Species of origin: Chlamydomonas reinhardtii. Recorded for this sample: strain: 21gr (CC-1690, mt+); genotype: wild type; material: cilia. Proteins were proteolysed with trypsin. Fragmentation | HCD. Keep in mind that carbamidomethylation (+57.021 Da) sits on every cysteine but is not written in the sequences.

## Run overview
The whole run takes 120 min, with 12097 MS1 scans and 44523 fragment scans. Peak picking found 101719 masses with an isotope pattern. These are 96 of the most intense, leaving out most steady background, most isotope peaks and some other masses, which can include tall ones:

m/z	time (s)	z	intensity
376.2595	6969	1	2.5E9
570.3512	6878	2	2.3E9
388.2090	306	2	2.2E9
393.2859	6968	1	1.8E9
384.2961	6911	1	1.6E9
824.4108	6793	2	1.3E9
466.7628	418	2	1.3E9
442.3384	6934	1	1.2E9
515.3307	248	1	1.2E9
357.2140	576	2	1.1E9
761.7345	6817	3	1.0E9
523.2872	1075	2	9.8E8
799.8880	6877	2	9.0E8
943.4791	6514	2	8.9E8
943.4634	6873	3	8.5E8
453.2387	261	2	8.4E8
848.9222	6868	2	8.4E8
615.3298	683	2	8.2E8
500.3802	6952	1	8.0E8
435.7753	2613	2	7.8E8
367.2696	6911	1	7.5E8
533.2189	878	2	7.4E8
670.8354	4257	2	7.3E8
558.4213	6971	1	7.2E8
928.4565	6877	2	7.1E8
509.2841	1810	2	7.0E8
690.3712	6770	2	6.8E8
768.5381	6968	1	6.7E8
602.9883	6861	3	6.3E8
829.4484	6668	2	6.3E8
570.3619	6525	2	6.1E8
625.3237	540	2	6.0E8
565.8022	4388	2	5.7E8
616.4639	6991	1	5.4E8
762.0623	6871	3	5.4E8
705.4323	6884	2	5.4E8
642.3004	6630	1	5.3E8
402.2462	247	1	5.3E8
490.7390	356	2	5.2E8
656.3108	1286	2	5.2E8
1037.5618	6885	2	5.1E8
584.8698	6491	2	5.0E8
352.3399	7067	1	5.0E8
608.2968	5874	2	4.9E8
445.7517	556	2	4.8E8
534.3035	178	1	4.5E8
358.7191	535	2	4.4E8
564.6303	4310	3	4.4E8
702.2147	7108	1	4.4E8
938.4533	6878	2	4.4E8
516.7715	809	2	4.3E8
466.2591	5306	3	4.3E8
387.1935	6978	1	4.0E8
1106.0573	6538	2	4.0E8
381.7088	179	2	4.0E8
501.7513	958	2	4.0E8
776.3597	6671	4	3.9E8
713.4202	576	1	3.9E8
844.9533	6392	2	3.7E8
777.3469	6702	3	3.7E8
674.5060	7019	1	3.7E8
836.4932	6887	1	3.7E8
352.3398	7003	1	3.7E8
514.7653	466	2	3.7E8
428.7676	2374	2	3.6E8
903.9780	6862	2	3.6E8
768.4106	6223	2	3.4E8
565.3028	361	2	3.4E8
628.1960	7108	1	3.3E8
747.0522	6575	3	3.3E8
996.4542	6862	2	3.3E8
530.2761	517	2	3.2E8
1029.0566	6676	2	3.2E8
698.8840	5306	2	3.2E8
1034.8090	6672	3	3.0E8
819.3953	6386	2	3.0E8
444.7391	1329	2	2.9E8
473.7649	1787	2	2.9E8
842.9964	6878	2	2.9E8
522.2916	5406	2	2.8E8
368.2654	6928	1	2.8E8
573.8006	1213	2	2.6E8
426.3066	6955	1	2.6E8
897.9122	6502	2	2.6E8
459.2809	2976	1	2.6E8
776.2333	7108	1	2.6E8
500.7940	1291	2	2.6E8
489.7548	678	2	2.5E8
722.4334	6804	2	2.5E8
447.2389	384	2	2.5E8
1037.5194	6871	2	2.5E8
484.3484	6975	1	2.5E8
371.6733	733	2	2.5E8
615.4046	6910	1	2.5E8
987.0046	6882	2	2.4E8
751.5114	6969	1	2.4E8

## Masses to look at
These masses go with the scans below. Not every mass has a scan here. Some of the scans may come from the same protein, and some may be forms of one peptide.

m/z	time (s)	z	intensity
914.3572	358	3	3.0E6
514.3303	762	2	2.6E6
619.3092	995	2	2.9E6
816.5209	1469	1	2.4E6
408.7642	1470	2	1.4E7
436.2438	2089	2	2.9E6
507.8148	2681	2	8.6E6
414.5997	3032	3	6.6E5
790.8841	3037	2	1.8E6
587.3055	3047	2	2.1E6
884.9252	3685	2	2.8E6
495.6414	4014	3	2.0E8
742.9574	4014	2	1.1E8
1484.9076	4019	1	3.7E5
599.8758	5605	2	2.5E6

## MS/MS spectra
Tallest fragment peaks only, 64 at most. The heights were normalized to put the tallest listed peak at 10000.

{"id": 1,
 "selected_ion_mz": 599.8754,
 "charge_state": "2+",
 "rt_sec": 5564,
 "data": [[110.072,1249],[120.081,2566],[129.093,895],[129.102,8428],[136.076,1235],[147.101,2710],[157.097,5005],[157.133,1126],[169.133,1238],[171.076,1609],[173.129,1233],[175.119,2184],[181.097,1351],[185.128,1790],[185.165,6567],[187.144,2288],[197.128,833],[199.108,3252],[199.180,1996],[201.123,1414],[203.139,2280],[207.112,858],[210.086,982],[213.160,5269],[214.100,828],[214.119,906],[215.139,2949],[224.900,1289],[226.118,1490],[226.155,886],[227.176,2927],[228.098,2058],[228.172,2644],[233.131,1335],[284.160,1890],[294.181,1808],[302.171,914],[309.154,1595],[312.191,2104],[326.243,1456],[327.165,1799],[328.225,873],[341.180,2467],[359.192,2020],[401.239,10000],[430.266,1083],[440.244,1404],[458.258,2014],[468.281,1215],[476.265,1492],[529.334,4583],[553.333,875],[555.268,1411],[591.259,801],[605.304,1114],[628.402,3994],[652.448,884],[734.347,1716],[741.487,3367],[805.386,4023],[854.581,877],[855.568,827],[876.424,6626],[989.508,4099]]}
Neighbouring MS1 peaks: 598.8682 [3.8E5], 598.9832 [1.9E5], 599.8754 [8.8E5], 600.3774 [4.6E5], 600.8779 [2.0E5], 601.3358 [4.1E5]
Identified fragments: a2 129.102, b2 157.097, y2-H2O 185.128, y2 203.139, b3-H2O 226.118, int STL-H2O 284.160, int PTI-H2O 294.181, int STL 302.171, int PTI 312.191, int LIV 326.243, b4-H2O 327.165, int TLI 328.225, int GSTL 359.192, y4 401.239, a5 430.266, b5 458.258, y5 529.334, b6-H2O 553.333, y6 628.402, y7 741.487
Best hit: VGSTLIVKPTIA
How sure: very high, 99%

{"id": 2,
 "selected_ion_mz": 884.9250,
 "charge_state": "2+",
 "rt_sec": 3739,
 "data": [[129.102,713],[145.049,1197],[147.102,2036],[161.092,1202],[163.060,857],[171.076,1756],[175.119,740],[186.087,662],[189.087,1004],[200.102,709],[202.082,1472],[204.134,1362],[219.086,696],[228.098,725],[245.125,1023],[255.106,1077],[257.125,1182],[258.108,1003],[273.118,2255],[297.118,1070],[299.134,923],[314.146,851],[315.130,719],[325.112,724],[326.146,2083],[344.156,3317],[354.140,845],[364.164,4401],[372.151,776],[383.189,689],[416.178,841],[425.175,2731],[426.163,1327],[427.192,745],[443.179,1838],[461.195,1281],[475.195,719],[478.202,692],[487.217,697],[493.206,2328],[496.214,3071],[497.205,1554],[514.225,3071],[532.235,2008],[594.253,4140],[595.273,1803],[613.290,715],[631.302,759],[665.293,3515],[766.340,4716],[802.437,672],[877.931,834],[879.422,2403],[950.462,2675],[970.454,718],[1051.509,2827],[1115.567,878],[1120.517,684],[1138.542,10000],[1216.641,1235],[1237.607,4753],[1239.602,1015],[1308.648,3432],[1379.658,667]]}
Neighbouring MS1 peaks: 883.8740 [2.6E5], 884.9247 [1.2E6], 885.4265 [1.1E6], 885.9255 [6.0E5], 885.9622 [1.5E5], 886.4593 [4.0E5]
Identified fragments: y1-H2O 129.102, a2 161.092, b2-H2O 171.076, int GGA 186.087, b2 189.087, int GAA 200.102, int SGG 202.082, y2 204.134, int GGAA 257.125, b3-H2O 258.108, int SGGA 273.118, b4-H2O 315.130, y3 364.164, b5-H2O 372.151, b6 461.195, y4-H2O 475.195, y4 493.206, b7-H2O 514.225, b7 532.235, y5 594.253, b8-H2O 613.290, b8 631.302, y6 665.293, y7 766.340, y8 879.422, y9 950.462, y10 1051.509, y11-H2O 1120.517, y11 1138.542, y12 1237.607, y13 1308.648
Best hit: STSGGAAVSTALTATECGK
How sure: very high, 99%

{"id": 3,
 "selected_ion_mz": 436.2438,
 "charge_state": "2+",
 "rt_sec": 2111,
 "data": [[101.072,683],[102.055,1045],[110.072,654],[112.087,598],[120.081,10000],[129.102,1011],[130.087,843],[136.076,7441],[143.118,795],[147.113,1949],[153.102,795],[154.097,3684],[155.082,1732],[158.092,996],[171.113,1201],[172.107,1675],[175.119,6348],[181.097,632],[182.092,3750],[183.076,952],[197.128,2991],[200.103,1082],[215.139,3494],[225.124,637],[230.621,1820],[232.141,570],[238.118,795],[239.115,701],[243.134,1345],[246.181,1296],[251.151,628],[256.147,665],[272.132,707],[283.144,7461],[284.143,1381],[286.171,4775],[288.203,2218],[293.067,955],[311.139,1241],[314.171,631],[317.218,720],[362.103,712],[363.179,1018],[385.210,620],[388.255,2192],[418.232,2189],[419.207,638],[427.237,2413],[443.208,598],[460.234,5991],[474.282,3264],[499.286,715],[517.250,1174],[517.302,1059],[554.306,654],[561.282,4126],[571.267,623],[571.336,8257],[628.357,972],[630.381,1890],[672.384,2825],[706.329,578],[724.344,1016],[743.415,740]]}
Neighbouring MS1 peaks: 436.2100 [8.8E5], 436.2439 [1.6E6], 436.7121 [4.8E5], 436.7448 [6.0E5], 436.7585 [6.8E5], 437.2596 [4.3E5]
Identified fragments: a1 101.072, R-NH3 immonium 112.087, y1-NH3 158.092, a2 172.107, y1 175.119, b2-H2O 182.092, b2-NH3 183.076, b2 200.103, b3-H2O 283.144, y4^2 286.171, y2 288.203, precursor-H2O^2 427.237, y3 474.282, y4-NH3 554.306, y4 571.336, y5 672.384, y6 743.415
Best hit: QATPWLR
How sure: very high, 99%

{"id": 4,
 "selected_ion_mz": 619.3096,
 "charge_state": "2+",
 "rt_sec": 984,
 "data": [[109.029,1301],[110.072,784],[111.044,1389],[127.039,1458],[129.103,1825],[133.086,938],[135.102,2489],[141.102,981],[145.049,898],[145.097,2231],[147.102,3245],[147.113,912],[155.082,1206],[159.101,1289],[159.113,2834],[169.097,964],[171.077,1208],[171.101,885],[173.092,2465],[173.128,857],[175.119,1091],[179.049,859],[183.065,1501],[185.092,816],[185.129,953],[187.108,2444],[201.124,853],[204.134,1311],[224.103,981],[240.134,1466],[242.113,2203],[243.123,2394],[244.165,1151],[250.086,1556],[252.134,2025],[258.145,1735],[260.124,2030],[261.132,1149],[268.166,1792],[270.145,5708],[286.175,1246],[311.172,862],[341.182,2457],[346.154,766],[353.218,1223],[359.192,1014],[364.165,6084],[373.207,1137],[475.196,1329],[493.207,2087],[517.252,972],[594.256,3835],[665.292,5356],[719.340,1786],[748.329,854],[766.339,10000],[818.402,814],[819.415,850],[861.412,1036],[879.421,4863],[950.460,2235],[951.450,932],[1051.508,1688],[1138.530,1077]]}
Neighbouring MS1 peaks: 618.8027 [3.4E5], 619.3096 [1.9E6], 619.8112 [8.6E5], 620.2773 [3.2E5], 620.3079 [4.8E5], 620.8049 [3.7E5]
Relative to scan 2, the neutral mass is about 531.23 Da lighter. Shared peaks include that scan's y4, y5, y6, y7, y8, y9, y10 and y11.
Identified fragments: y1-H2O 129.103, int TA-CO 145.097, y1 147.113, int TA-H2O 155.082, a2 159.113, b2-H2O 169.097, int TA 173.092, int AL 185.129, b2 187.108, y2 204.134, int STA-H2O 242.113, int STA 260.124, int TAL-H2O 268.166, b3-H2O 270.145, int TAL 286.175, b4-H2O 341.182, y3-H2O 346.154, b4 359.192, y3 364.165, int STAL 373.207, y4-H2O 475.196, y4 493.207, y10-H2O^2 517.252, y5 594.256, y6 665.292, y7-H2O 748.329, y7 766.339, y8-H2O 861.412, y8 879.421, y9 950.460, y10 1051.508, y11 1138.530
Best hit: VSTALTATECGK
How sure: very high, 99%

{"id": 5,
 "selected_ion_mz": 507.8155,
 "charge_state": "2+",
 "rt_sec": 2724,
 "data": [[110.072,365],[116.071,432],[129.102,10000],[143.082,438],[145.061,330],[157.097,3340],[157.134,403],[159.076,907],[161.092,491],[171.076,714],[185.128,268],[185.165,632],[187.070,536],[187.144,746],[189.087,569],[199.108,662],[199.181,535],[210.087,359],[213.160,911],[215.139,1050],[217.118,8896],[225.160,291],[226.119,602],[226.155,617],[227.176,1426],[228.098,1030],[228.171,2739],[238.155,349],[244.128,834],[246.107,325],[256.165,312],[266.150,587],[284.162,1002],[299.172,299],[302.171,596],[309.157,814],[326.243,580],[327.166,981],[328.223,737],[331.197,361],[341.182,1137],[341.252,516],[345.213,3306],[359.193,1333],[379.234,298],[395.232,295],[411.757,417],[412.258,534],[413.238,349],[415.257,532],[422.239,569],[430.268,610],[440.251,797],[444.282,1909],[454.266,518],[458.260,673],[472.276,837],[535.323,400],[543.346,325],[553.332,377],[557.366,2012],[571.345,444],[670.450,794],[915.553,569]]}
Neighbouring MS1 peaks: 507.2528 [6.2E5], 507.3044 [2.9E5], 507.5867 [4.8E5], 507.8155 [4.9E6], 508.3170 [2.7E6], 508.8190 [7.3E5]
Compared with scan 1, the neutral mass is about 184.12 Da lighter. Shared peaks include that scan's b2 and b5. Moved by the same mass: scan 1's y4 to 217.118 (y2 here), y5 to 345.213 (y3 here), y6 to 444.282 (y4 here), y7 to 557.366 (y5 here).
Identified fragments: a2 129.102, int GS 145.061, b2 157.097, int ST-CO 161.092, int ST-H2O 171.076, int IV-CO 185.165, int TL-CO 187.144, int ST 189.087, y2-H2O 199.108, int LI-CO 199.181, int IV 213.160, int TL 215.139, y2 217.118, b3-H2O 226.119, int KP 226.155, int LI 227.176, int GST-H2O 228.098, int VK 228.171, b3 244.128, int GST 246.107, int STL-H2O 284.162, int STL 302.171, int LIV 326.243, b4-H2O 327.166, int TLI 328.223, int IVK 341.252, y3 345.213, int GSTL 359.193, int STLI 415.257, a5 430.268, b5-H2O 440.251, y4 444.282, b5 458.260, a6 543.346, b6-H2O 553.332, y5 557.366, b6 571.345, y6 670.450, y9 915.553
Best hit: VGSTLIVKPT
How sure: very high, 99%

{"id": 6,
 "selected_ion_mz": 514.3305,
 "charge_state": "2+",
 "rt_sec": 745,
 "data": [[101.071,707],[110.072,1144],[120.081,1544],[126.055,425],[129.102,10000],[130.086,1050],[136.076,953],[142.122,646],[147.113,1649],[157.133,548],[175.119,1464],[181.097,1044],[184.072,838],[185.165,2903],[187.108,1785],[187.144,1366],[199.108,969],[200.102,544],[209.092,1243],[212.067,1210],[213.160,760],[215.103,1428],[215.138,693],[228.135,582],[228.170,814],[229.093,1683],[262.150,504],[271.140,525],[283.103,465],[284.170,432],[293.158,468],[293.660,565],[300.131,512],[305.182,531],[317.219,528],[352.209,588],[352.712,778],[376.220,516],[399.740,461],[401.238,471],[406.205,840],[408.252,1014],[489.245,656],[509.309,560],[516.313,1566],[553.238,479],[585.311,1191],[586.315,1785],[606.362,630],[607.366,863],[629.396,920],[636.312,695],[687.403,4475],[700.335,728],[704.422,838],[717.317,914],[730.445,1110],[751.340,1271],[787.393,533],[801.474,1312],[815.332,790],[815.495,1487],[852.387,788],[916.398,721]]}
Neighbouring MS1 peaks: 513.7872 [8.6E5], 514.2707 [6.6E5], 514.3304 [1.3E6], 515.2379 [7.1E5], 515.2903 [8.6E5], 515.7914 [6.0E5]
Identified fragments: y1-H2O 129.102, y1-NH3 130.086, y1 147.113, a2 185.165, b2 213.160, y3 305.182, y4 376.220, y8-NH3^2 399.740, y8^2 408.252, y7 687.403, y8 815.495
Best hit: IVKPTIASAK
How sure: very high, 99%

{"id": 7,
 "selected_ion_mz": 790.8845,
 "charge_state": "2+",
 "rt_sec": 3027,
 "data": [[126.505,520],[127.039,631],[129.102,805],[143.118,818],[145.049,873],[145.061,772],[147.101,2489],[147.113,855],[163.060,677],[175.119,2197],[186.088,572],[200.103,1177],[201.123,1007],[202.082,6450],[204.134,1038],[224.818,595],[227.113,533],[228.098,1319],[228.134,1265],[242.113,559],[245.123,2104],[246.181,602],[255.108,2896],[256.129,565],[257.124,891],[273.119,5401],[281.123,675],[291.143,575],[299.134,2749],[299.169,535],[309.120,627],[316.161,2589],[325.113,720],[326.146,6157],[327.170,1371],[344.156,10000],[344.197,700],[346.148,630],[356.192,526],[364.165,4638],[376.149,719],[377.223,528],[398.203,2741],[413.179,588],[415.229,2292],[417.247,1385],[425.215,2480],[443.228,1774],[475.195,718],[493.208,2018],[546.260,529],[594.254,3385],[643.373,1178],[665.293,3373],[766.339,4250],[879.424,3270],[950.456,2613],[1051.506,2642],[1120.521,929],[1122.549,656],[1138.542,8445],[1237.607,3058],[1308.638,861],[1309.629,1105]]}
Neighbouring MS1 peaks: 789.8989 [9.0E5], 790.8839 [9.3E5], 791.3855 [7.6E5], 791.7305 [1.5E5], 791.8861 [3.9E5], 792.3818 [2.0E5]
Compared with scan 2, the neutral mass is about 188.08 Da lighter. Shared peaks include scan 2's y6, y7, y8, y9, y10, y11, y12 and y13. Moved by the same mass: that scan's b6 to 273.119 (b4 here), b7 to 344.156 (b5 here), b8 to 443.228 (b6 here).
Identified fragments: y1-H2O 129.102, b2 145.061, y1 147.113, int GGA 186.088, int GAA 200.103, b3 202.082, y2 204.134, a4 245.123, b4-H2O 255.108, int GGAA 257.124, b4 273.119, int GAAV 299.169, a5 316.161, b5-H2O 326.146, b5 344.156, y3 364.165, a6 415.229, b6-H2O 425.215, b6 443.228, y4-H2O 475.195, y4 493.208, y5 594.254, y6 665.293, y7 766.339, y8 879.424, y9 950.456, y10 1051.506, y11-H2O 1120.521, y11 1138.542, y12 1237.607, y13 1308.638
Best hit: SGGAAVSTALTATECGK
How sure: very high, 99%

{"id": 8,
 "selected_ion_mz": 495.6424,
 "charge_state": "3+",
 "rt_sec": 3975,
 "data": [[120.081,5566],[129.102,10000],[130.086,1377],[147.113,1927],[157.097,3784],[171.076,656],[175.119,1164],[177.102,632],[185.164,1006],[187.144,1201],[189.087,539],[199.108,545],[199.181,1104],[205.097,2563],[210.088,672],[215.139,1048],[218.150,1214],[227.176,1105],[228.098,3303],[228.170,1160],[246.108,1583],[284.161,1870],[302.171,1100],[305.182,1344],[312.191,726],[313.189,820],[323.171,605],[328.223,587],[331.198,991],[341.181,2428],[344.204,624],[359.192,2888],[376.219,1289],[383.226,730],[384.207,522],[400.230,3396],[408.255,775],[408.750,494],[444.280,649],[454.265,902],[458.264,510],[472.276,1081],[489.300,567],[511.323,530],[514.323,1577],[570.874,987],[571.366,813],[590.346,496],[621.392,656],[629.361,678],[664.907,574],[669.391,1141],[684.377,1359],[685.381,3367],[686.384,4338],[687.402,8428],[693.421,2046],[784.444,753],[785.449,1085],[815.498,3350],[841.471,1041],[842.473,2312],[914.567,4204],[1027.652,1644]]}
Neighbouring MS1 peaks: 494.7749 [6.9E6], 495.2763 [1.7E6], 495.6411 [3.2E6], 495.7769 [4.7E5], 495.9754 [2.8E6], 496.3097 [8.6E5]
Relative to scan 1, this peptide measures about 286.17 Da heavier. Shared peaks include scan 1's b2 and b5. Moved by the same mass: that scan's y2 to 489.300 (y5 here), y4 to 687.402 (y7 here), y5 to 815.498 (y8 here), y6 to 914.567 (y9 here), y7 to 1027.652 (y10 here).
Identified fragments: a2 129.102, y1-NH3 130.086, y1 147.113, b2 157.097, int ST-H2O 171.076, int TL-CO 187.144, int ST 189.087, int PT 199.108, int LI-CO 199.181, int TL 215.139, y2 218.150, int LI 227.176, int GST-H2O 228.098, int VK 228.170, int GST 246.108, int STL-H2O 284.161, int STL 302.171, y3 305.182, int PTI 312.191, int TLI 328.223, y7^2 344.204, y4-NH3 359.192, y4 376.219, int PTIA 383.226, y8^2 408.255, b5 458.264, y5-NH3 472.276, y5 489.300, y10^2 514.323, y11^2 570.874, y6 590.346, y12^2 621.392, y13^2 664.907, y7-H2O 669.391, y7 687.402, y14^2 693.421, y8 815.498, y9 914.567, y10 1027.652
Best hit: VGSTLIVKPTIASAK
How sure: very high, 99%

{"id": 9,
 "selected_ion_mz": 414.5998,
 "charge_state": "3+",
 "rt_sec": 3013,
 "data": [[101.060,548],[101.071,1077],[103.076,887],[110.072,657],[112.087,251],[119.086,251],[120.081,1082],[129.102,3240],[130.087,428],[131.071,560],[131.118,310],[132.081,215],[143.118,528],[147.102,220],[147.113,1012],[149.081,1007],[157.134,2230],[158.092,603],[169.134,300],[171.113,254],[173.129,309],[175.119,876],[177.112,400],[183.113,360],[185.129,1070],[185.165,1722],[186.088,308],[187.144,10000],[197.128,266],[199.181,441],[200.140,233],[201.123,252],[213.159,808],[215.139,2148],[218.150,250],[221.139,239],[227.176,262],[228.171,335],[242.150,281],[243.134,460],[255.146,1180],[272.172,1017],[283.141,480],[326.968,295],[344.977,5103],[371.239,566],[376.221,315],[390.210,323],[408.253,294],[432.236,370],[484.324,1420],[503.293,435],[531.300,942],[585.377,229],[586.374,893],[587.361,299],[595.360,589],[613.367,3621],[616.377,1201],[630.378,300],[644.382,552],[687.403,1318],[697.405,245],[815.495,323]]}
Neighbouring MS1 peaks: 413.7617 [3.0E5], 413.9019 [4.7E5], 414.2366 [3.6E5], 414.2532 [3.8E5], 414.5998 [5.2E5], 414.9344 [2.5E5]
Relative to scan 6, this peptide measures about 214.13 Da heavier. Shared peaks include scan 6's y1, y4, y7, y8 and y8^2.
Identified fragments: y1-H2O 129.102, y1-NH3 130.087, y1 147.113, a2 187.144, b2-H2O 197.128, y2-H2O 200.140, y2-NH3 201.123, b2 215.139, y2 218.150, y4 376.221, y8^2 408.253, y7 687.403, y8 815.495
Best hit: TLIVKPTIASAK
How sure: high, 90%

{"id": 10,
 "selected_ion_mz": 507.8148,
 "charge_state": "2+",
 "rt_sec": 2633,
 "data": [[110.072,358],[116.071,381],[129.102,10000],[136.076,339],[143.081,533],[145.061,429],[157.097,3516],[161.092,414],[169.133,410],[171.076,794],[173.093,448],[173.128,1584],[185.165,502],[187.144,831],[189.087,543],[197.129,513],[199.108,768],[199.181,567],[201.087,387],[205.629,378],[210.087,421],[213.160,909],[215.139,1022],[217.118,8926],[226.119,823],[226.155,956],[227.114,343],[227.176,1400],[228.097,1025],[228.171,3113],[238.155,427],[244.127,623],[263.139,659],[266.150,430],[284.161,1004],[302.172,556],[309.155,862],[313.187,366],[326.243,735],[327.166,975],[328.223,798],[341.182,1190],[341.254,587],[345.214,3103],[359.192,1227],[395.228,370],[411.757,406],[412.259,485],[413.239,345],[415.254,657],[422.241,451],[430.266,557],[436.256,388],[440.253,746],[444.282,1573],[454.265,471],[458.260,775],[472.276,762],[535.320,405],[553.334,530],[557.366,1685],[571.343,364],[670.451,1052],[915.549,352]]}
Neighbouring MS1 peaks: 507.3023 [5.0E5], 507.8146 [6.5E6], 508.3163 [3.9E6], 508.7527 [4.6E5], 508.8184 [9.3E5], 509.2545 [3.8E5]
Same precursor as scan 5, but 2 min earlier. Recurring here: that scan's b5, b6, y2, y3, y4, y5, y6 and y9.
Identified fragments: a2 129.102, int GS 145.061, b2 157.097, int ST-CO 161.092, int ST-H2O 171.076, int IV-CO 185.165, int TL-CO 187.144, int ST 189.087, int TL-H2O 197.129, y2-H2O 199.108, int LI-CO 199.181, int IV 213.160, int TL 215.139, y2 217.118, b3-H2O 226.119, int KP 226.155, int LI 227.176, int VK 228.171, b3 244.127, int STL-H2O 284.161, int STL 302.172, int LIV 326.243, b4-H2O 327.166, int TLI 328.223, int IVK 341.254, y3 345.214, int GSTL 359.192, int STLI 415.254, a5 430.266, b5-H2O 440.253, y4 444.282, b5 458.260, b6-H2O 553.334, y5 557.366, b6 571.343, y6 670.451, y9 915.549
Best hit: VGSTLIVKPT
How sure: very high, 99%

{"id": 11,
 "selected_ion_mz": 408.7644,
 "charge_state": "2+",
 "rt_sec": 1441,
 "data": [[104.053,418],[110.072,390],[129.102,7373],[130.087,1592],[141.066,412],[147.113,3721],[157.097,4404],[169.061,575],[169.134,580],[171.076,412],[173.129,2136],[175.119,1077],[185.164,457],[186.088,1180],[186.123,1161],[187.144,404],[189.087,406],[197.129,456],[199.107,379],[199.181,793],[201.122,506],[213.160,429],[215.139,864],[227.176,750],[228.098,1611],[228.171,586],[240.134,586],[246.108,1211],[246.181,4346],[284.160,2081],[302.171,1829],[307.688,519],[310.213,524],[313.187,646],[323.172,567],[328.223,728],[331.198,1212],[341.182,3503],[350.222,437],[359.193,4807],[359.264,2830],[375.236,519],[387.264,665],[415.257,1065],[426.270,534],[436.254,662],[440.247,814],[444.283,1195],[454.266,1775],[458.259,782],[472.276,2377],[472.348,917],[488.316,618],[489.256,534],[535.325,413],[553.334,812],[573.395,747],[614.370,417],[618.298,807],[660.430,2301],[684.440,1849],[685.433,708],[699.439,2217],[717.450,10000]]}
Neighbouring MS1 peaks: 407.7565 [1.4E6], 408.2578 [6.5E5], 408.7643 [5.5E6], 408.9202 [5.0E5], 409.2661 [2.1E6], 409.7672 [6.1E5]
Against scan 10, the neutral mass is about 198.10 Da lighter. Shared peaks include that scan's b2 and b5. Moved by the same mass: that scan's y3 to 147.113 (y1 here), y4 to 246.181 (y2 here), y5 to 359.264 (y3 here), y6 to 472.348 (y4 here), y9 to 717.450 (y7 here).
Identified fragments: a2 129.102, y1-NH3 130.087, y1 147.113, b2 157.097, int ST-H2O 171.076, int IV-CO 185.164, int TL-CO 187.144, int ST 189.087, int TL-H2O 197.129, int LI-CO 199.181, int IV 213.160, int TL 215.139, int LI 227.176, int GST-H2O 228.098, y2-H2O 228.171, int GST 246.108, y2 246.181, int STL-H2O 284.160, int STL 302.171, int TLI-H2O 310.213, int TLI 328.223, y7-H2O^2 350.222, int GSTL 359.193, y3 359.264, int STLI 415.257, b5-H2O 440.247, b5 458.259, y4 472.348, b6-H2O 553.334, y5 573.395, y6 660.430, y7-H2O 699.439, y7 717.450
Best hit: VGSTLIVK
How sure: very high, 99%

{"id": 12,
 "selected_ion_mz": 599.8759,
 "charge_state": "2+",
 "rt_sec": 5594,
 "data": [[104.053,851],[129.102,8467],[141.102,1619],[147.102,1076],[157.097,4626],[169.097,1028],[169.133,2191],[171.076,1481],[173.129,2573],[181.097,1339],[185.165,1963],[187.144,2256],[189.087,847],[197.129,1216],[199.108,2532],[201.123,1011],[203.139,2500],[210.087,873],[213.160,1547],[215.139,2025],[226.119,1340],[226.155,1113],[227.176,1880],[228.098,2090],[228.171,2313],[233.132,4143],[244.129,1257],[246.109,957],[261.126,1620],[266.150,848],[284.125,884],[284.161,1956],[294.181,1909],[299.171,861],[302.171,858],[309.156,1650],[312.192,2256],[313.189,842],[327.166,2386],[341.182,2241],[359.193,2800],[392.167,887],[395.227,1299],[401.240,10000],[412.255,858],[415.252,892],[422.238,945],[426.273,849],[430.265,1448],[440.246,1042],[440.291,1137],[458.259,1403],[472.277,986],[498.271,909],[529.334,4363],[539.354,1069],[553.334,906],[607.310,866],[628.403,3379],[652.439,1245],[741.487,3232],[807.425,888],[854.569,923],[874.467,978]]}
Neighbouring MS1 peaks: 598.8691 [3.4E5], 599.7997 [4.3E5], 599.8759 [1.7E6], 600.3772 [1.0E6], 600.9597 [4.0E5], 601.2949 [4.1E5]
The same precursor as scan 1. Recurring here: that scan's b2, b5, y2, y4, y5, y6 and y7.
Identified fragments: a2 129.102, b2 157.097, y2 203.139, b3-H2O 226.119, int GST-H2O 228.098, b3 244.129, int GST 246.109, int STL-H2O 284.161, int PTI-H2O 294.181, int STL 302.171, int PTI 312.192, b4-H2O 327.166, int GSTL 359.193, y4 401.240, int STLI 415.252, int VKPT 426.273, a5 430.265, b5-H2O 440.246, b5 458.259, y5 529.334, b6-H2O 553.334, y6 628.403, y7 741.487, y8 854.569
Best hit: VGSTLIVKPTIA
How sure: very high, 99%

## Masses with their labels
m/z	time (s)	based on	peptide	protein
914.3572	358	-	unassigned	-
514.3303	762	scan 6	IVKPTIASAK	Uncharacterized protein (A0A2K3DCH9)
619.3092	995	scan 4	VSTALTATECGK	Uncharacterized protein (A0A2K3DCH9)
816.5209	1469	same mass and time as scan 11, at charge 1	VGSTLIVK	Uncharacterized protein (A0A2K3DCH9)
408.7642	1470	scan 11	VGSTLIVK	Uncharacterized protein (A0A2K3DCH9)
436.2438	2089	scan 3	QATPWLR	Uncharacterized protein (A0A2K3DCH9)
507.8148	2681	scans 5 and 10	VGSTLIVKPT	Uncharacterized protein (A0A2K3DCH9)
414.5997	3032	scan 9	TLIVKPTIASAK	Uncharacterized protein (A0A2K3DCH9)
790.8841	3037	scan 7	SGGAAVSTALTATECGK	Uncharacterized protein (A0A2K3DCH9)
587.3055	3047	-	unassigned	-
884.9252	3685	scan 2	STSGGAAVSTALTATECGK	Uncharacterized protein (A0A2K3DCH9)
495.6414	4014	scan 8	VGSTLIVKPTIASAK	Uncharacterized protein (A0A2K3DCH9)
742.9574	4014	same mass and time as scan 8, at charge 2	VGSTLIVKPTIASAK	Uncharacterized protein (A0A2K3DCH9)
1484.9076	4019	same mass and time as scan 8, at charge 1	VGSTLIVKPTIASAK	Uncharacterized protein (A0A2K3DCH9)
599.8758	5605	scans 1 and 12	VGSTLIVKPTIA	Uncharacterized protein (A0A2K3DCH9)

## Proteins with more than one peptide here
- Scans 1, 2, 3, 4, 5, 6, 7, 8, 9, 10, 11 and 12: 10 peptides of Uncharacterized protein (CHLRE_09g392867v5, A0A2K3DCH9). These scans cover residues 3179-3185, 3196-3210 and 3229-3247 of its 4389 residues.